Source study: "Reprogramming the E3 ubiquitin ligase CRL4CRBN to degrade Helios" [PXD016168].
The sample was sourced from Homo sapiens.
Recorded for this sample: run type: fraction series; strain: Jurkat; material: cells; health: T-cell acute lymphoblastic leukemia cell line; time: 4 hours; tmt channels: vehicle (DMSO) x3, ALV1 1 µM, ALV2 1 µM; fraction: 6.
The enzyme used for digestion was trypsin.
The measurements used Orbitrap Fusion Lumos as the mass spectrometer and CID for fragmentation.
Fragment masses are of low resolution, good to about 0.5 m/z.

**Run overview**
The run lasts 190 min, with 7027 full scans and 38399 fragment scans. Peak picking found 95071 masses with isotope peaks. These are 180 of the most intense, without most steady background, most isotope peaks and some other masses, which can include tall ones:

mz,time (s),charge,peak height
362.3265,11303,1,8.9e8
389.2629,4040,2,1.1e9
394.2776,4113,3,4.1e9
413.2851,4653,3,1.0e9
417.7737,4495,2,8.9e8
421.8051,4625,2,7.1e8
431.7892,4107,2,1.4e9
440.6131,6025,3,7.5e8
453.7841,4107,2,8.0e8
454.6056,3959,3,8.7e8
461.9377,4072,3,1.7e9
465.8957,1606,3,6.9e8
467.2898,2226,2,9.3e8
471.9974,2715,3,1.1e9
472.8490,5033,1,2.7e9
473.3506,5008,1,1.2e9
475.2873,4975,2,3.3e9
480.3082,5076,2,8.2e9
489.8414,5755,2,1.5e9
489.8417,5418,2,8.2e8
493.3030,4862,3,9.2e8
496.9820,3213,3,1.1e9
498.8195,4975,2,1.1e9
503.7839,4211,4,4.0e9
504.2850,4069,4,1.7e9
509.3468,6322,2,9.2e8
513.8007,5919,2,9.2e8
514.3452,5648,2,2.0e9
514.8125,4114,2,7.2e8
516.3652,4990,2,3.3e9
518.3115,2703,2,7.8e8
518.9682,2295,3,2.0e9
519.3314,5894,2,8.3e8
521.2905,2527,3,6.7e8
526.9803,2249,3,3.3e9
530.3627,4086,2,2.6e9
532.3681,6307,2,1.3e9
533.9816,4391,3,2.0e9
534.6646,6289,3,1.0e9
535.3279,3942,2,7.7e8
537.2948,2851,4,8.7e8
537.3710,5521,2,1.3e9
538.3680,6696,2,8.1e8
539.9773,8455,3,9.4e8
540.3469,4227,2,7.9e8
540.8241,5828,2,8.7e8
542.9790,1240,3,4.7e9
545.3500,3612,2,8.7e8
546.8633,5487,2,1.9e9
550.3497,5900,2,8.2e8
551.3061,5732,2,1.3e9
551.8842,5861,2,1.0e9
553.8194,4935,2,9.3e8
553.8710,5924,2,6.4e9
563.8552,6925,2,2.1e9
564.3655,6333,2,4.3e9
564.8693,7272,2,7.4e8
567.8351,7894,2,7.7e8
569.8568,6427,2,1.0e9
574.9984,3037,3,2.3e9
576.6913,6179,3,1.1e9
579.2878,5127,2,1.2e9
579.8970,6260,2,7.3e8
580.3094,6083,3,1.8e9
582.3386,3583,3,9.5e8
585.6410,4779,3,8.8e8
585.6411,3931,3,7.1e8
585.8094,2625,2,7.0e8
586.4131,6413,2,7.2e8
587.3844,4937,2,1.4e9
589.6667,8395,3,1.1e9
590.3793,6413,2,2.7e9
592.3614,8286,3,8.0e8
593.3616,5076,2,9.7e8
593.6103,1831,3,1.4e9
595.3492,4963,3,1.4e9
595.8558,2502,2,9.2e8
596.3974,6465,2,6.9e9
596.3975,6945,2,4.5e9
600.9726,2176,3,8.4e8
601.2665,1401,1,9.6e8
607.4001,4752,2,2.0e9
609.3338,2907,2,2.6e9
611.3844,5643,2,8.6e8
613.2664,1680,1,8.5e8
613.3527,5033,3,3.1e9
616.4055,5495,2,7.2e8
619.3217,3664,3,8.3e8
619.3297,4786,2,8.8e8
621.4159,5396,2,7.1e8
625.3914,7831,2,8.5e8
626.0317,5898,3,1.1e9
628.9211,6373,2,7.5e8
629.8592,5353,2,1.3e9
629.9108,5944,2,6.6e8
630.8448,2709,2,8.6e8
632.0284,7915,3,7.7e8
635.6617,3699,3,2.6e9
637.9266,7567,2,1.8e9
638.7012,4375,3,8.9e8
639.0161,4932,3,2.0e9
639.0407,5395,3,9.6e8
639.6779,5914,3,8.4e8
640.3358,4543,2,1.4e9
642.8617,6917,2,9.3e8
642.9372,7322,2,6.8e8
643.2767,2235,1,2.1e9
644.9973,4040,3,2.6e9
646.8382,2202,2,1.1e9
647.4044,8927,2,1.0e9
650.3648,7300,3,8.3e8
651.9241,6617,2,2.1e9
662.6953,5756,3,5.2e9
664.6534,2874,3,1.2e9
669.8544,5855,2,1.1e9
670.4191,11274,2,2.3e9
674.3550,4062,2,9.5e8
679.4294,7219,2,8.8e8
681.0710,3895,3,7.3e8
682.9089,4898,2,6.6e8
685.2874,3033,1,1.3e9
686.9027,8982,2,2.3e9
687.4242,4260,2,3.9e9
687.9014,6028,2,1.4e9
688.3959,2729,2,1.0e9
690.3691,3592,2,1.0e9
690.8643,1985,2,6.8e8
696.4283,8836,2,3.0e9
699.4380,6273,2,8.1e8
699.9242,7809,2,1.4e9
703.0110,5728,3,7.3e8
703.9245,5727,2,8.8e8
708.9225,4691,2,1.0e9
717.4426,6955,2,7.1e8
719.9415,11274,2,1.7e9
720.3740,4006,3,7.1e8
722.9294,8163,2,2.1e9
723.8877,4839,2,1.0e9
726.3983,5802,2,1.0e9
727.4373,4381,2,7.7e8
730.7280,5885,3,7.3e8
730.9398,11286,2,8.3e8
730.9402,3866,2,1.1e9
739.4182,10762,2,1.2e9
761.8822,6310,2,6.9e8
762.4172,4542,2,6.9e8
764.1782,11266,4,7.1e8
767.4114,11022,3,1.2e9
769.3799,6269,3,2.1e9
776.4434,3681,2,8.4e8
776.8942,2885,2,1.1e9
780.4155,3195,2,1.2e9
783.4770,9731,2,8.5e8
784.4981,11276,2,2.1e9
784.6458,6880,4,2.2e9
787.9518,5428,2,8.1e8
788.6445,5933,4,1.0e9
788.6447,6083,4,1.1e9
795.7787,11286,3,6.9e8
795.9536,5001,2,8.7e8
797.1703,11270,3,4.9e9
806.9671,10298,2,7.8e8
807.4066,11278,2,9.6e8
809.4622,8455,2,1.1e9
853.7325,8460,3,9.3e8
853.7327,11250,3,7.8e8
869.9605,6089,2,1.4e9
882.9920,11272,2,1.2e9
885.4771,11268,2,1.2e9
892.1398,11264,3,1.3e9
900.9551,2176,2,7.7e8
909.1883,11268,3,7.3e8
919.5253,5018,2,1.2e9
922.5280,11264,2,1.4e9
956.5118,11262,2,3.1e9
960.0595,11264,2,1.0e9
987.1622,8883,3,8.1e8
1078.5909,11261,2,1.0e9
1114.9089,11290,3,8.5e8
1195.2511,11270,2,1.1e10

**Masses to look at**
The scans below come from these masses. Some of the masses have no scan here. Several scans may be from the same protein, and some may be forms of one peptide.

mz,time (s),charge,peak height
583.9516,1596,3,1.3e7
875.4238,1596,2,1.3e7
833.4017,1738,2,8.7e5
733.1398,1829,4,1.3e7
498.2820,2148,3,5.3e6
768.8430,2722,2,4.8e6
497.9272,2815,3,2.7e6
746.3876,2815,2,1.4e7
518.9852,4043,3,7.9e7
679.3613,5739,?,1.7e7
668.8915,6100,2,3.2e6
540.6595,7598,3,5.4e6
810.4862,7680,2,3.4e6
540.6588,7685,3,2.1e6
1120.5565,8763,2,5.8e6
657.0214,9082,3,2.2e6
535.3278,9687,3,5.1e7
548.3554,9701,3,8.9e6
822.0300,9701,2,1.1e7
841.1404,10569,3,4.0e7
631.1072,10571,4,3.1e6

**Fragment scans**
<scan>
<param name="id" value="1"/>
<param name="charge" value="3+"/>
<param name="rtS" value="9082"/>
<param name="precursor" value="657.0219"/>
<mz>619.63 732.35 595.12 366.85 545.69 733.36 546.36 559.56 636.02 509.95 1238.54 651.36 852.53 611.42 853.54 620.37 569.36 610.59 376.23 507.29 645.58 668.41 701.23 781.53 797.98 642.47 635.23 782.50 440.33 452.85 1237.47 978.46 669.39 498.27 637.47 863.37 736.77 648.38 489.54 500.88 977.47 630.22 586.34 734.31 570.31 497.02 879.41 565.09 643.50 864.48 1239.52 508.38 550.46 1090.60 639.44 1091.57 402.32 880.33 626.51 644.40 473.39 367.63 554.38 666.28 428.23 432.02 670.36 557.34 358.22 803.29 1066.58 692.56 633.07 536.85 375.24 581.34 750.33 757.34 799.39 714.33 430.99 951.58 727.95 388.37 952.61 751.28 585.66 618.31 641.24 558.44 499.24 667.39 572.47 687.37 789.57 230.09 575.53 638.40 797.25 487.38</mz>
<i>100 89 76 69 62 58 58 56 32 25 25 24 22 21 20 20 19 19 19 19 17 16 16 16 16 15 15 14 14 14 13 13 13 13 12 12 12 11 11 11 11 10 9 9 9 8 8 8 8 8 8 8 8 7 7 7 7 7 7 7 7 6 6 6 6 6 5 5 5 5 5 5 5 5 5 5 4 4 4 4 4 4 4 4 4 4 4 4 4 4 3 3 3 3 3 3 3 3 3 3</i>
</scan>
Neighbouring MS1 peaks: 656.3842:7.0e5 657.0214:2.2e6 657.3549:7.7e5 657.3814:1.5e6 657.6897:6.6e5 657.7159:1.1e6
Best hit: (+229.16)-VGGC(+57.02)FLNLM(+15.99)PQMK(+229.16) (very strong)
Explained peaks: 376.23 y_1, 507.29 y_2, 635.23 y_3, 732.35 y_4, 366.85 y_4++, 879.41 y_5, 440.33 y_5++, 497.02 y_6++, 750.33 b_5, 863.37 b_6, 977.47 b_7, 489.54 b_7++, 1090.60 b_8, 545.69 b_8++, 1237.47 b_9, 619.63 b_9++, 618.31 y_3-NH3, 714.33 y_4-H2O, 610.59 y_8++ or b_9-H2O++, 651.36 precursor-H2O+++, 508.38 y_2 M+1, 864.48 b_6 M+1

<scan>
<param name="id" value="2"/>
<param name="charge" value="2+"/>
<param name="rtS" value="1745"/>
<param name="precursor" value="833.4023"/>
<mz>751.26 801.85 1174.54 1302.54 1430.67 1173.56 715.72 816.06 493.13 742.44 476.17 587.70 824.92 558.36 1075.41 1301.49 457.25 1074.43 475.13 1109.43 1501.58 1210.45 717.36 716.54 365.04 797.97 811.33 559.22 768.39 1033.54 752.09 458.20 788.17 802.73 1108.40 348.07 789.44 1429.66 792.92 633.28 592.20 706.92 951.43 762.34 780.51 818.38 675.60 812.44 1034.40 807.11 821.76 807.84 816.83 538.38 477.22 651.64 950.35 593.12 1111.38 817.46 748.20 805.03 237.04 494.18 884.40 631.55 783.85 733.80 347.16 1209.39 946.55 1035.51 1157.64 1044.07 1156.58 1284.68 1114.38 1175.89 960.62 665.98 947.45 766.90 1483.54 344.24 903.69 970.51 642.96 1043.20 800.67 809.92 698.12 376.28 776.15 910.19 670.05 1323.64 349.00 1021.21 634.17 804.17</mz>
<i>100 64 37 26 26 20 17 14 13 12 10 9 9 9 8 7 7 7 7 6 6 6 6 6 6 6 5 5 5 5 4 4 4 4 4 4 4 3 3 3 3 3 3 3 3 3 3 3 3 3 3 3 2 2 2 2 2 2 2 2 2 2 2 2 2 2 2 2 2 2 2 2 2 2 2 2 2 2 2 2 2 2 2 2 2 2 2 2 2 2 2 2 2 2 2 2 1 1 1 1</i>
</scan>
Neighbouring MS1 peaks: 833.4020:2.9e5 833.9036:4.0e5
Best hit: (+229.16)-NITGTDDQVQQAM(+15.99) (very strong)
Explained peaks: 237.04 y_2, 365.04 y_3, 493.13 y_4, 592.20 y_5, 950.35 y_8, 1108.40 y_10, 457.25 b_2, 558.36 b_3, 1074.43 b_8, 1173.56 b_9, 1301.49 b_10, 1429.66 b_11, 347.16 y_3-H2O, 348.07 y_3-NH3, 475.13 y_4-H2O, 476.17 y_4-NH3, 818.38 y_7-NH3, 477.22 y_4-NH3 M+1, 494.18 y_4 M+1

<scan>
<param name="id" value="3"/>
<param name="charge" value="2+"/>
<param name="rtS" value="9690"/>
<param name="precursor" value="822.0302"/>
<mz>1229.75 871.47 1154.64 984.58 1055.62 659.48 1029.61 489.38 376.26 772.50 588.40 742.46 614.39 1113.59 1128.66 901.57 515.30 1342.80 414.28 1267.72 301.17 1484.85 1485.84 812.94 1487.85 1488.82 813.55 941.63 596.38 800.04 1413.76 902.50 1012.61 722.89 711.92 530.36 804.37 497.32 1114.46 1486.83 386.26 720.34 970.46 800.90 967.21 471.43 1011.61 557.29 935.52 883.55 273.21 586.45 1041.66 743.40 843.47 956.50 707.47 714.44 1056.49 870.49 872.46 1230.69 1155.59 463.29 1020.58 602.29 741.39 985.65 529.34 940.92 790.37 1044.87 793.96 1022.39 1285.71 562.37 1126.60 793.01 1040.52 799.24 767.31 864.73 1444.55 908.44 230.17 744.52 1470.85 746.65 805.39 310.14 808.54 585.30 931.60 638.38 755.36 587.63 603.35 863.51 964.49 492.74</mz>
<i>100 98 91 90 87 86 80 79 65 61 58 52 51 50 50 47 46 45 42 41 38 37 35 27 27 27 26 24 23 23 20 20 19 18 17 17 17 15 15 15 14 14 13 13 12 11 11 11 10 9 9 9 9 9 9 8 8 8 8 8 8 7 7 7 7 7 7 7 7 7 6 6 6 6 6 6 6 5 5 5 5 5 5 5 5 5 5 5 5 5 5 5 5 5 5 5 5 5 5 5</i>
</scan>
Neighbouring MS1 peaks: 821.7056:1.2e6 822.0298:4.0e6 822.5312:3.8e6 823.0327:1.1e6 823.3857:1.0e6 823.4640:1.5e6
Best hit: (+229.16)-AITVQEIAVLK(+229.16) (very strong)
Explained peaks: 376.26 y_1, 489.38 y_2, 588.40 y_3, 659.48 y_4, 772.50 y_5, 901.57 y_6, 1029.61 y_7, 1128.66 y_8, 1229.75 y_9, 1342.80 y_10, 301.17 b_1, 414.28 b_2, 515.30 b_3, 614.39 b_4, 742.46 b_5, 871.47 b_6, 984.58 b_7, 1055.62 b_8, 1154.64 b_9, 1267.72 b_10, 883.55 y_6-H2O, 1011.61 y_7-H2O, 1012.61 y_7-NH3, 497.32 b_3-H2O, 596.38 b_4-H2O, 273.21 a_1, 386.26 a_2, 586.45 a_4, 714.44 a_5, 843.47 a_6, 812.94 precursor-H2O++, 743.40 b_5 M+1, 872.46 b_6 M+1, 902.50 y_6 M+1, 985.65 b_7 M+1, 1056.49 b_8 M+1, 1155.59 b_9 M+1, 1230.69 y_9 M+1

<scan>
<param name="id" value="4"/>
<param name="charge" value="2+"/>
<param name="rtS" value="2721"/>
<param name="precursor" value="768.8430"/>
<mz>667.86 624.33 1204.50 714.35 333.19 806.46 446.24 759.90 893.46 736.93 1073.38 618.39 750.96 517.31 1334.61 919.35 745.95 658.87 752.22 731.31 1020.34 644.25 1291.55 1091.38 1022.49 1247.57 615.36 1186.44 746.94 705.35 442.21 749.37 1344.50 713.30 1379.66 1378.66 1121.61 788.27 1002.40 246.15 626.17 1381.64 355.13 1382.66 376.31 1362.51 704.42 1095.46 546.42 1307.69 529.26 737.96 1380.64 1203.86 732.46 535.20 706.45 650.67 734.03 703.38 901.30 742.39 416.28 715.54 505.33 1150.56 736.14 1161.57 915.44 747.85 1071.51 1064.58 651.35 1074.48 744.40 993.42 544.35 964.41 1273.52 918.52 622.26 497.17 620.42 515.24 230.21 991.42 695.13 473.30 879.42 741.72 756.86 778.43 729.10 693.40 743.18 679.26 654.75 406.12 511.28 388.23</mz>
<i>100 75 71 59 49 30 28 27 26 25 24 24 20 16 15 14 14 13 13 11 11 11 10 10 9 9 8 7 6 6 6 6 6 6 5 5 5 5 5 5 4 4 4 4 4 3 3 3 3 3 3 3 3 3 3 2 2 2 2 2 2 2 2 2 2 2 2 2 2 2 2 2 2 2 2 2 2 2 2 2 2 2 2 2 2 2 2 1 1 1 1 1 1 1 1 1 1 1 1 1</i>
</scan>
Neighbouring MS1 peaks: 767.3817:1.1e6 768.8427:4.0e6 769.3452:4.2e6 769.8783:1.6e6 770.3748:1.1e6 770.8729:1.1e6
Best hit: (+42.01)-C(+57.02)SPQESGMTALSAR (very strong)
Explained peaks: 246.15 y_2, 333.19 y_3, 446.24 y_4, 517.31 y_5, 618.39 y_6, 749.37 y_7, 806.46 y_8, 893.46 y_9, 1022.49 y_10, 1150.56 y_11, 1247.57 y_12, 624.33 y_12++, 1334.61 y_13, 667.86 y_13++, 644.25 b_5, 731.31 b_6, 788.27 b_7, 919.35 b_8, 1020.34 b_9, 1091.38 b_10, 1204.50 b_11, 1291.55 b_12, 1362.51 b_13, 658.87 y_13-H2O++, 626.17 b_5-H2O, 713.30 b_6-H2O, 714.35 b_6-NH3, 901.30 b_8-H2O, 1002.40 b_9-H2O, 1073.38 b_10-H2O, 1186.44 b_11-H2O, 1344.50 b_13-H2O, 703.38 a_6, 759.90 precursor-H2O++, 715.54 b_6-NH3 M+1

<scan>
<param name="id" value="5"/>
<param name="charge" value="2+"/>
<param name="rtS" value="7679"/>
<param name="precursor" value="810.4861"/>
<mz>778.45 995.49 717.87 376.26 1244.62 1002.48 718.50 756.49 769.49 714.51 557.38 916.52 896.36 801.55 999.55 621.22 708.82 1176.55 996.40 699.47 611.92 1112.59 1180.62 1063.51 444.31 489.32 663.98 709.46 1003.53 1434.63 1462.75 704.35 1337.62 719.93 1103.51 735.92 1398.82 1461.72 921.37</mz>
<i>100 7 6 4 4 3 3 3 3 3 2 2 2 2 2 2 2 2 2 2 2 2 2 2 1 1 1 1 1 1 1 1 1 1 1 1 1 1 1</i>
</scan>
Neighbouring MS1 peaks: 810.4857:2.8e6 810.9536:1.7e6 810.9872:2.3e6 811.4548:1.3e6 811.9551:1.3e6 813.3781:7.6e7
Best hit: (+229.16)-TILM(+15.99)C(+57.02)GPLIK(+229.16) (strong)
Explained peaks: 376.26 y_1, 489.32 y_2, 699.47 y_4, 756.49 y_5, 916.52 y_6, 444.31 b_2, 557.38 b_3, 1244.62 b_9, 801.55 precursor-H2O++

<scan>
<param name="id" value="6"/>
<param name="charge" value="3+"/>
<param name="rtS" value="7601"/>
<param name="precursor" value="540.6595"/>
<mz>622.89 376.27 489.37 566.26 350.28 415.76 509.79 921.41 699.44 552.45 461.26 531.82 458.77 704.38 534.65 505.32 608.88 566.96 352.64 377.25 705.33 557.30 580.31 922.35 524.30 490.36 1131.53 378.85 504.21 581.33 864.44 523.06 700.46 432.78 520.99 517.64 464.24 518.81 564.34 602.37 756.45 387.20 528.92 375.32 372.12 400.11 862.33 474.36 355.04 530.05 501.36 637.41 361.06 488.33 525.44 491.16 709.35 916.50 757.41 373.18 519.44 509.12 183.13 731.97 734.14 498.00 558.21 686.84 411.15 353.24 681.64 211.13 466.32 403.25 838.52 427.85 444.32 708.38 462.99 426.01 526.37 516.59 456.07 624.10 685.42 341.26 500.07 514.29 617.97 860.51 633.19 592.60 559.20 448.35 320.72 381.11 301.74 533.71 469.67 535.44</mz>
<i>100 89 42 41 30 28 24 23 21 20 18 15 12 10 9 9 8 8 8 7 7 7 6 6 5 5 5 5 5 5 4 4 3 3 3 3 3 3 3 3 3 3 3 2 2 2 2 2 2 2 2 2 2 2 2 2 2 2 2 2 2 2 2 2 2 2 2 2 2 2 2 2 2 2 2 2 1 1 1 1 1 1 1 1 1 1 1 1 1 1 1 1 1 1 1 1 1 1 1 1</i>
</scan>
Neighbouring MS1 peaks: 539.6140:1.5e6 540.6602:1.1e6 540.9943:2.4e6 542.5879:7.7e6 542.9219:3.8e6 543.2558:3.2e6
Same neutral mass as scan 5, at another charge. Shared peaks include scan 5's b_3, y_1, y_2, y_4 and y_5.
Best hit: (+229.16)-TILM(+15.99)C(+57.02)GPLIK(+229.16) (very strong)
Explained peaks: 376.27 y_1, 489.37 y_2, 602.37 y_3, 699.44 y_4, 350.28 y_4++, 756.45 y_5, 378.85 y_5++, 458.77 y_6++, 557.30 b_3, 704.38 b_4, 864.44 b_5, 432.78 b_5++, 921.41 b_6, 461.26 b_6++, 509.79 b_7++, 1131.53 b_8, 566.26 b_8++, 622.89 b_9++, 534.65 precursor-H2O+++, 377.25 y_1 M+1, 490.36 y_2 M+1, 558.21 b_3 M+1, 700.46 y_4 M+1, 922.35 b_6 M+1

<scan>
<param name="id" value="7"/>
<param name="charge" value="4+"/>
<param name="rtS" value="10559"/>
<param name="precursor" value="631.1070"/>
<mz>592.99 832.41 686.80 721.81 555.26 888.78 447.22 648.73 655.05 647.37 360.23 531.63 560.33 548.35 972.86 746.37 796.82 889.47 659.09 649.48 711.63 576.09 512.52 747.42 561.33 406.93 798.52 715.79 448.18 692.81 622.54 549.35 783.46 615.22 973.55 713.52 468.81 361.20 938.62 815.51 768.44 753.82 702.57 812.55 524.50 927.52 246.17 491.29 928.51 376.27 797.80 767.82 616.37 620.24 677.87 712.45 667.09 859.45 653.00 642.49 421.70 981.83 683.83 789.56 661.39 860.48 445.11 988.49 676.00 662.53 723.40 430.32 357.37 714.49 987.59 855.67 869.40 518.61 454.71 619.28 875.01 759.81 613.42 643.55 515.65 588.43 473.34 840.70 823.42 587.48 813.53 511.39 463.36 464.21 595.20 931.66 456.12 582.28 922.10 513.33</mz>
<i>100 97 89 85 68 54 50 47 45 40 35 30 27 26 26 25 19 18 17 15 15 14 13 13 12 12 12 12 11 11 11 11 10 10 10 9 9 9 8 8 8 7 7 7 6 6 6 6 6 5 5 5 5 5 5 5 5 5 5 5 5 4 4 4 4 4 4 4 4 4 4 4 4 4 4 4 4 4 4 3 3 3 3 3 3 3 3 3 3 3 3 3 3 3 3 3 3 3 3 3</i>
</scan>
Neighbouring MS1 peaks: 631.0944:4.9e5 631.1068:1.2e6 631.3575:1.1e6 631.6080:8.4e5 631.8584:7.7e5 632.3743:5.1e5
Best hit: (+229.16)-LHGSVGGAQNLSALGALVSLSNAR (very strong)
Explained peaks: 246.17 y_2, 360.23 y_3, 447.22 y_4, 560.33 y_5, 647.37 y_6, 746.37 y_7, 859.45 y_8, 987.59 y_10, 686.80 y_14++, 723.40 b_5, 576.09 b_10++, 711.63 b_13++, 796.82 b_15++, 832.41 b_16++, 888.78 b_17++, 798.52 y_16-H2O++, 361.20 y_3 M+1, 448.18 y_4 M+1, 561.33 y_5 M+1, 747.42 y_7 M+1

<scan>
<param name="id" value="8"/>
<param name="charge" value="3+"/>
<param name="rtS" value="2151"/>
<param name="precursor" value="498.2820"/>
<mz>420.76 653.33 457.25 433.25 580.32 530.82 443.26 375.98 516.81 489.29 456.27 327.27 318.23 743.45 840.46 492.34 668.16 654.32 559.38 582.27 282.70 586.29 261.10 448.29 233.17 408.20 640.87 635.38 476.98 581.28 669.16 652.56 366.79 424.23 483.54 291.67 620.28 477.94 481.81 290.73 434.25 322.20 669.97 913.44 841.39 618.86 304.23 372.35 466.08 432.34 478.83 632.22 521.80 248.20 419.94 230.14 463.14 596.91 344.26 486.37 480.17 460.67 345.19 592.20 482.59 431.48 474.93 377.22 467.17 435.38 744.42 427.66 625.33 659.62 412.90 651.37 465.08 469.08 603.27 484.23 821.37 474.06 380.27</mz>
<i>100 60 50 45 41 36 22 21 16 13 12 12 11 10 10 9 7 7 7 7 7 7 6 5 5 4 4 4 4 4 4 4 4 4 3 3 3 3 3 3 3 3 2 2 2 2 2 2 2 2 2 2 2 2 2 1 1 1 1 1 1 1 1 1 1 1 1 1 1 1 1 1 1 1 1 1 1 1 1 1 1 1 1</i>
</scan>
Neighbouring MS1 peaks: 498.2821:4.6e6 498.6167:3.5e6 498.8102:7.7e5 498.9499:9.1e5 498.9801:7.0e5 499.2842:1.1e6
Best hit: (+229.16)-GHASAPYFGK(+229.16) (very strong)
Explained peaks: 433.25 y_2, 580.32 y_3, 290.73 y_3++, 743.45 y_4, 840.46 y_5, 420.76 y_5++, 456.27 y_6++, 424.23 b_2, 582.27 b_4, 291.67 b_4++, 653.33 b_5, 327.27 b_5++, 375.98 b_6++, 913.44 b_7, 457.25 b_7++, 530.82 b_8++, 559.38 b_9++, 318.23 b_5-H2O++, 492.34 precursor-H2O+++, 434.25 y_2 M+1, 581.28 y_3 M+1, 654.32 b_5 M+1, 744.42 y_4 M+1, 841.39 y_5 M+1

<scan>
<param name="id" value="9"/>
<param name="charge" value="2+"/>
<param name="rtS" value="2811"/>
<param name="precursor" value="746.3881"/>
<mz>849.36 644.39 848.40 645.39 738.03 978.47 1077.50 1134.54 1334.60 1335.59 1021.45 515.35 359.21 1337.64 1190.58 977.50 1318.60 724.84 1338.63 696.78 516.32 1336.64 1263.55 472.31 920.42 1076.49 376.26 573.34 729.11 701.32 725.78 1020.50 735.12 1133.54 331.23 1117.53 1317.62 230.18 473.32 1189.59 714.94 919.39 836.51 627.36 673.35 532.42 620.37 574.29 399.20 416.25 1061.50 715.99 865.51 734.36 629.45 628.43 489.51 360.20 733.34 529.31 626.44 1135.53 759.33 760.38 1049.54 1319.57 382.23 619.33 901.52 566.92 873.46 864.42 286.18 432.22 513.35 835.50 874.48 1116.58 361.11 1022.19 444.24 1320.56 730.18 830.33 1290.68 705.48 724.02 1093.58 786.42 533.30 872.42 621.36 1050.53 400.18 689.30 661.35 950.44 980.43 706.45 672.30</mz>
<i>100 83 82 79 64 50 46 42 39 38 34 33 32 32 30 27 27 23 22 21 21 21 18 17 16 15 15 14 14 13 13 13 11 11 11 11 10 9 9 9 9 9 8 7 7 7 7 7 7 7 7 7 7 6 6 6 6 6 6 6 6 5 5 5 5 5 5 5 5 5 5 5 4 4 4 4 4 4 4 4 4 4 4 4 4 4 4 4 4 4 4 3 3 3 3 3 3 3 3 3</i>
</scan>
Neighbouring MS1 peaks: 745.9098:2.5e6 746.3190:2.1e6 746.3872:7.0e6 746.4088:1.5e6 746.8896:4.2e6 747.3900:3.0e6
Best hit: (+229.16)-ELTC(+57.02)DEVLQR (very strong)
Explained peaks: 416.25 y_3, 515.35 y_4, 644.39 y_5, 759.33 y_6, 919.39 y_7, 1020.50 y_8, 1133.54 y_9, 359.21 b_1, 472.31 b_2, 573.34 b_3, 733.34 b_4, 848.40 b_5, 977.50 b_6, 1076.49 b_7, 1189.59 b_8, 1317.62 b_9, 286.18 y_2-NH3, 399.20 y_3-NH3, 626.44 y_5-H2O, 627.36 y_5-NH3, 901.52 y_7-H2O, 1116.58 y_9-NH3, 830.33 b_5-H2O, 331.23 a_1, 444.24 a_2, 705.48 a_4, 360.20 b_1 M+1, 574.29 b_3 M+1

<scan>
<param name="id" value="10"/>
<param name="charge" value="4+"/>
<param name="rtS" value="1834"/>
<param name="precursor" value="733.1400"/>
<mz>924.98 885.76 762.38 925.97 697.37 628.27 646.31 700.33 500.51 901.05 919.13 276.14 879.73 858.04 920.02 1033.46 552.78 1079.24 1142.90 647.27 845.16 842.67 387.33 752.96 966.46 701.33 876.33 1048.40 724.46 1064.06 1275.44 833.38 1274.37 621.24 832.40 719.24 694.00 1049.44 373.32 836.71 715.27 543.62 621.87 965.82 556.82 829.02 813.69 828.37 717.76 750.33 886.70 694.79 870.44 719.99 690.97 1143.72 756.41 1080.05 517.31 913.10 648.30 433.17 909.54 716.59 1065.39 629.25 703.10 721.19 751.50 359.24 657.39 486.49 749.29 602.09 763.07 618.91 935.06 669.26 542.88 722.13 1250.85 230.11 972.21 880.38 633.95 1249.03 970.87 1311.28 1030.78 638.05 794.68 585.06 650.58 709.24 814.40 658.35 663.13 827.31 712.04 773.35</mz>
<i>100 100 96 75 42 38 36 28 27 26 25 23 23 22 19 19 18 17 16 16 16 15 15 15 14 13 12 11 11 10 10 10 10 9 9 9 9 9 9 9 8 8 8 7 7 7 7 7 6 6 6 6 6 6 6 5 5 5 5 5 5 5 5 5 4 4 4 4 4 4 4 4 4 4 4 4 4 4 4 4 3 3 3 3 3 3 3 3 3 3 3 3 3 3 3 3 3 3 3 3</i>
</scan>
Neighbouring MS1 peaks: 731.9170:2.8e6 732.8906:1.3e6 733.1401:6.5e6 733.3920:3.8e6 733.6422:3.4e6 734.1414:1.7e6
Best hit: (+229.16)-EGK(+229.16)PEIEGK(+229.16)PESEGEPGSETR (very strong)
Explained peaks: 276.14 y_2, 646.31 y_6, 832.40 y_8, 1048.40 y_10, 1274.37 y_12, 845.16 y_14++, 909.54 y_15++, 966.46 y_16++, 1079.24 y_18++, 858.04 y_20+++, 359.24 b_1, 773.35 b_3, 870.44 b_4, 500.51 b_5++, 621.24 b_7++, 700.33 b_13+++, 719.24 b_14+++, 1142.90 b_15++, 762.38 b_15+++, 885.76 b_19+++, 814.40 y_8-H2O, 387.33 b_3++ or y_3-H2O, 628.27 b_11+++ or y_6-H2O, 842.67 b_18+++ or a_4, 647.27 y_6 M+1, 1049.44 y_10 M+1

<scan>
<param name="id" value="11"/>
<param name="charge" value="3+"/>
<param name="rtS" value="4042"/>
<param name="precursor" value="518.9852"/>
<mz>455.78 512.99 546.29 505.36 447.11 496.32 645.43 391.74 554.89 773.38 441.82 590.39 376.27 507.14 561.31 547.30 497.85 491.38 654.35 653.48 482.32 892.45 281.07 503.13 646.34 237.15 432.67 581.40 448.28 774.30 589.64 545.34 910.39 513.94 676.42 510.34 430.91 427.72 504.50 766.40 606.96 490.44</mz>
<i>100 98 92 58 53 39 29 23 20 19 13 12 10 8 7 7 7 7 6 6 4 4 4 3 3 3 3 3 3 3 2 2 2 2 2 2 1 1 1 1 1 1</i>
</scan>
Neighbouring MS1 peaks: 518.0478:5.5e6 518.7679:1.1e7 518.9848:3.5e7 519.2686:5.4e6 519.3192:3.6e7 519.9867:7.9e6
Best hit: no reliable match

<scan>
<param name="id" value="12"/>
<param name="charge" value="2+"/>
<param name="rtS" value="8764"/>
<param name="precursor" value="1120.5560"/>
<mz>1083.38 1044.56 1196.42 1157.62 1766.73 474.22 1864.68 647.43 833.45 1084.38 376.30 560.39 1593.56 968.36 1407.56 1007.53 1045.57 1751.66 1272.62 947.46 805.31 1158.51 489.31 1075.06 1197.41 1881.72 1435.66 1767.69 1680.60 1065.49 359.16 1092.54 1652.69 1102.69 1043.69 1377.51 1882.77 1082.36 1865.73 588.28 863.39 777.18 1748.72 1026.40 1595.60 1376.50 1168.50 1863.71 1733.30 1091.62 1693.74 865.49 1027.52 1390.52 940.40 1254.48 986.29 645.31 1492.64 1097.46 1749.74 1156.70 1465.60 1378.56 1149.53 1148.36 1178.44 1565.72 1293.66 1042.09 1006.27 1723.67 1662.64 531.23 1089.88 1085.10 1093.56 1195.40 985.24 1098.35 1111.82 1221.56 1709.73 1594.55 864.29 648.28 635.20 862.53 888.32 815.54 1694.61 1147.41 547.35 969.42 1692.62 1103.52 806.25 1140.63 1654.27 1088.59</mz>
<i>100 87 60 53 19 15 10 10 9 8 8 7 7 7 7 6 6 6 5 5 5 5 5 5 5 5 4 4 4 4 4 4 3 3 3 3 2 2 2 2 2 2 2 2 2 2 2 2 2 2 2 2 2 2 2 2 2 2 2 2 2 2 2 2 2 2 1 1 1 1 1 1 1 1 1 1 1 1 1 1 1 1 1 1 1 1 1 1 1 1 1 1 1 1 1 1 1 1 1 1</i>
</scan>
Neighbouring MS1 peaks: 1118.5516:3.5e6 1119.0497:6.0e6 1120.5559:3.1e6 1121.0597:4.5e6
Best hit: (+229.16)-EDGGGC(+57.02)YDIPNWSALK(+229.16) (very strong)
Explained peaks: 376.30 y_1, 489.31 y_2, 560.39 y_3, 647.43 y_4, 833.45 y_5, 947.46 y_6, 1044.56 y_7, 1157.62 y_8, 1272.62 y_9, 1435.66 y_10, 1766.73 y_14, 1881.72 y_15, 474.22 b_2, 588.28 b_4, 805.31 b_6, 968.36 b_7, 1083.38 b_8, 1196.42 b_9, 1407.56 b_11, 1593.56 b_12, 1680.60 b_13, 1751.66 b_14, 1864.68 b_15, 1748.72 y_14-H2O, 1065.49 b_8-H2O, 777.18 a_6, 1168.50 a_9, 648.28 y_4 M+1, 806.25 b_6 M+1, 969.42 b_7 M+1, 1045.57 y_7 M+1, 1084.38 b_8 M+1, 1158.51 y_8 M+1, 1197.41 b_9 M+1, 1594.55 b_12 M+1, 1749.74 y_14-H2O M+1, 1767.69 y_14 M+1, 1865.73 b_15 M+1, 1882.77 y_15 M+1

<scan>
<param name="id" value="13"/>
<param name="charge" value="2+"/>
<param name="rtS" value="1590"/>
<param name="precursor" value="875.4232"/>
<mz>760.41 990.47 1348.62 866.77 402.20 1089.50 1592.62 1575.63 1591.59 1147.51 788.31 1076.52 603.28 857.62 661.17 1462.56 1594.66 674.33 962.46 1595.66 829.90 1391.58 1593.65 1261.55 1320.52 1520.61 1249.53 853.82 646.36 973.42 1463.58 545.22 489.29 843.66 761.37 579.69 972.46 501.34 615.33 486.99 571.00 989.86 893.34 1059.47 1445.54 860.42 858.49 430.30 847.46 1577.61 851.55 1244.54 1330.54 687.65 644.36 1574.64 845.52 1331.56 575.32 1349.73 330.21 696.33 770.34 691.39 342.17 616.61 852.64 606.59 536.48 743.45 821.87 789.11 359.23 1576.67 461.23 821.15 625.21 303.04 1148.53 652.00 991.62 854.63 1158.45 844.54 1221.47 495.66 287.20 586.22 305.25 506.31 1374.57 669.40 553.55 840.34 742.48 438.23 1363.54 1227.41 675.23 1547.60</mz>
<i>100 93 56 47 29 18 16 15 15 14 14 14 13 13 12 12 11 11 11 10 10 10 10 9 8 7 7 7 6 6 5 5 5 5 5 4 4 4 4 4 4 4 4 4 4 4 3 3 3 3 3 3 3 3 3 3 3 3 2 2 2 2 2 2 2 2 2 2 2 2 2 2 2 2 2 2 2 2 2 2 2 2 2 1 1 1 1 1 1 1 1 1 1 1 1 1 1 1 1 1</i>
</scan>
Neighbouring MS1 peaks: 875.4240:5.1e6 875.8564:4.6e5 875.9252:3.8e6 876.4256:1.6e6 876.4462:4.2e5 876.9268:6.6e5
Best hit: (+229.16)-GDSNANSDVC(+57.02)AAALR (very strong)
Explained peaks: 359.23 y_3, 430.30 y_4, 501.34 y_5, 661.17 y_6, 760.41 y_7, 962.46 y_9, 1076.52 y_10, 1147.51 y_11, 1261.55 y_12, 1348.62 y_13, 402.20 b_2, 489.29 b_3, 603.28 b_4, 674.33 b_5, 788.31 b_6, 990.47 b_8, 1089.50 b_9, 1249.53 b_10, 1320.52 b_11, 1391.58 b_12, 1462.56 b_13, 1575.63 b_14, 342.17 y_3-NH3, 644.36 y_6-NH3, 1059.47 y_10-NH3, 1244.54 y_12-NH3, 1330.54 y_13-H2O, 770.34 b_6-H2O, 972.46 b_8-H2O, 973.42 b_8-NH3, 575.32 a_4, 646.36 a_5, 847.46 a_7, 866.77 precursor-H2O++, 675.23 b_5 M+1, 761.37 y_7 M+1, 789.11 b_6 M+1, 991.62 b_8 M+1, 1148.53 y_11 M+1, 1349.73 y_13 M+1, 1576.67 b_14 M+1

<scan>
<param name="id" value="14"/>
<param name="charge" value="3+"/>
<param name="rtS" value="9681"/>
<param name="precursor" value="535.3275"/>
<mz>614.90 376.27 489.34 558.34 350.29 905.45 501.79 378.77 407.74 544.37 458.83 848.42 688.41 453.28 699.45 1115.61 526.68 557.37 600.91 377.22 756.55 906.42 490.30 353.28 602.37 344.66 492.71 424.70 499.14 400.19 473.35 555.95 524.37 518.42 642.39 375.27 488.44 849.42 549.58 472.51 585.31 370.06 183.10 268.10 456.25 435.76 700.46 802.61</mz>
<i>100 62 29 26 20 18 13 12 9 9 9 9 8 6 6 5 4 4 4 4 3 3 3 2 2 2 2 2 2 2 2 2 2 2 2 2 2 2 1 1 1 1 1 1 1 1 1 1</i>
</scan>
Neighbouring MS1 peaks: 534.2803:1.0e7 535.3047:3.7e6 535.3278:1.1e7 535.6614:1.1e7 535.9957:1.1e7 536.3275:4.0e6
Against scan 6, the neutral mass is about 16.00 Da lighter. Recurring here: scan 6's y_1, y_2, y_3, y_4, y_4++, y_5, y_5++ and y_6++. Shifted by that mass, divided by the ion's charge: that scan's b_4 to 688.41, b_5 to 848.42, b_5++ to 424.70, b_6 to 905.45, b_6++ to 453.28.
Best hit: (+229.16)-TILMC(+57.02)GPLIK(+229.16) (very strong)
Explained peaks: 376.27 y_1, 489.34 y_2, 602.37 y_3, 699.45 y_4, 350.29 y_4++, 756.55 y_5, 378.77 y_5++, 458.83 y_6++, 557.37 b_3, 688.41 b_4, 344.66 b_4++, 848.42 b_5, 424.70 b_5++, 905.45 b_6, 453.28 b_6++, 501.79 b_7++, 1115.61 b_8, 558.34 b_8++, 614.90 b_9++, 492.71 b_7-H2O++, 377.22 y_1 M+1, 490.30 y_2 M+1, 700.46 y_4 M+1, 849.42 b_5 M+1, 906.42 b_6 M+1

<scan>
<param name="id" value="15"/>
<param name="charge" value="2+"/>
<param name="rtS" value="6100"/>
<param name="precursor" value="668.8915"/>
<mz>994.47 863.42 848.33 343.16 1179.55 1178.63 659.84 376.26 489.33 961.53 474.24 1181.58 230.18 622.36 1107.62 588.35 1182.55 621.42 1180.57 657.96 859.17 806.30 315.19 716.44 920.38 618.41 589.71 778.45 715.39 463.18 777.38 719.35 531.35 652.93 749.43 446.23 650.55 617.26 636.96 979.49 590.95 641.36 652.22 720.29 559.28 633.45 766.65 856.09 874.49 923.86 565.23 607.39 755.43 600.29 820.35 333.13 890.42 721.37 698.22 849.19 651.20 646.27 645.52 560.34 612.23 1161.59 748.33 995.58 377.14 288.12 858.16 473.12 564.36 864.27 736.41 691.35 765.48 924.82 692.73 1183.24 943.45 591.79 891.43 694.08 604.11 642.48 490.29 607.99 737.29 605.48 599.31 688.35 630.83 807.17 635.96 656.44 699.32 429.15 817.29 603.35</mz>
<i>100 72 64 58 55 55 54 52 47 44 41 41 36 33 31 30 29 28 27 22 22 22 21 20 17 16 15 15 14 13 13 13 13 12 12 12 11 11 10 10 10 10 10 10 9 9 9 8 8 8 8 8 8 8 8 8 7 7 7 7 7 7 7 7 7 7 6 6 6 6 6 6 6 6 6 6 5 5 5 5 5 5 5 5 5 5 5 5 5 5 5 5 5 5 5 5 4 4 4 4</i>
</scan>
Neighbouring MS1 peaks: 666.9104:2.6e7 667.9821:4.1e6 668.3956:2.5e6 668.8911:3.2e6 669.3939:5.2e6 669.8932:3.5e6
Best hit: (+229.16)-LMGGMEIK(+229.16) (very strong)
Explained peaks: 376.26 y_1, 489.33 y_2, 618.41 y_3, 749.43 y_4, 806.30 y_5, 863.42 y_6, 994.47 y_7, 343.16 b_1, 474.24 b_2, 531.35 b_3, 588.35 b_4, 719.35 b_5, 848.33 b_6, 961.53 b_7, 600.29 y_3-H2O, 943.45 b_7-H2O, 315.19 a_1, 446.23 a_2, 691.35 a_5, 820.35 a_6, 659.84 precursor-H2O++, 377.14 y_1 M+1, 490.29 y_2 M+1, 807.17 y_5 M+1, 849.19 b_6 M+1, 864.27 y_6 M+1, 995.58 y_7 M+1

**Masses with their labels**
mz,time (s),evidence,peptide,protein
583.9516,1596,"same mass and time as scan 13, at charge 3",(+229.16)-GDSNANSDVC(+57.02)AAALR,PELP1
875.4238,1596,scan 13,(+229.16)-GDSNANSDVC(+57.02)AAALR,PELP1
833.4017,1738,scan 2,(+229.16)-NITGTDDQVQQAM(+15.99),PUS7
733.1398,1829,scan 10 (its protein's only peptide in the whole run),(+229.16)-EGK(+229.16)PEIEGK(+229.16)PESEGEPGSETR,TCEAL4 (rests on one peptide)
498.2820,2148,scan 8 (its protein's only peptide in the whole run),(+229.16)-GHASAPYFGK(+229.16),NDUFAF2 (rests on one peptide)
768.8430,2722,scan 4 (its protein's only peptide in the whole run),(+42.01)-C(+57.02)SPQESGMTALSAR,NTHL1 (rests on one peptide)
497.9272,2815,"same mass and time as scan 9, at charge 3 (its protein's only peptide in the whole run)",(+229.16)-ELTC(+57.02)DEVLQR,RAD51B (rests on one peptide)
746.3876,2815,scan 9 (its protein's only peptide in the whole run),(+229.16)-ELTC(+57.02)DEVLQR,RAD51B (rests on one peptide)
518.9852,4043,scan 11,no label,-
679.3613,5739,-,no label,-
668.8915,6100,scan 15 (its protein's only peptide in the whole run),(+229.16)-LMGGMEIK(+229.16),OSCP1 (rests on one peptide)
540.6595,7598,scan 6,(+229.16)-TILM(+15.99)C(+57.02)GPLIK(+229.16),PELP1
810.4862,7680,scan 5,(+229.16)-TILM(+15.99)C(+57.02)GPLIK(+229.16),PELP1
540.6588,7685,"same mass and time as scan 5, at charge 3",(+229.16)-TILM(+15.99)C(+57.02)GPLIK(+229.16),PELP1
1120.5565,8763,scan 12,(+229.16)-EDGGGC(+57.02)YDIPNWSALK(+229.16),AGL
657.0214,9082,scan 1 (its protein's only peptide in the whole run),(+229.16)-VGGC(+57.02)FLNLM(+15.99)PQMK(+229.16),ARHGEF7 (rests on one peptide)
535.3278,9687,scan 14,(+229.16)-TILMC(+57.02)GPLIK(+229.16),PELP1
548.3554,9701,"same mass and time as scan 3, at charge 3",(+229.16)-AITVQEIAVLK(+229.16),PUS7
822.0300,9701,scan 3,(+229.16)-AITVQEIAVLK(+229.16),PUS7
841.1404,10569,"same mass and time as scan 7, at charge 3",(+229.16)-LHGSVGGAQNLSALGALVSLSNAR,PELP1
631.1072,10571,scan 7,(+229.16)-LHGSVGGAQNLSALGALVSLSNAR,PELP1

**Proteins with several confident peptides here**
- Scans 2 and 3: 2 peptides of Pseudouridylate synthase 7 homolog (PUS7, Q96PZ0). These scans cover residues 297-307 and 351-363 of its 661 residues.
- Scans 5, 6, 7, 13 and 14: 3 peptides of Proline-, glutamic acid- and leucine-rich protein 1 (PELP1, Q8IZL8). These scans cover residues 75-98, 513-527 and 532-541 of its 1130 residues.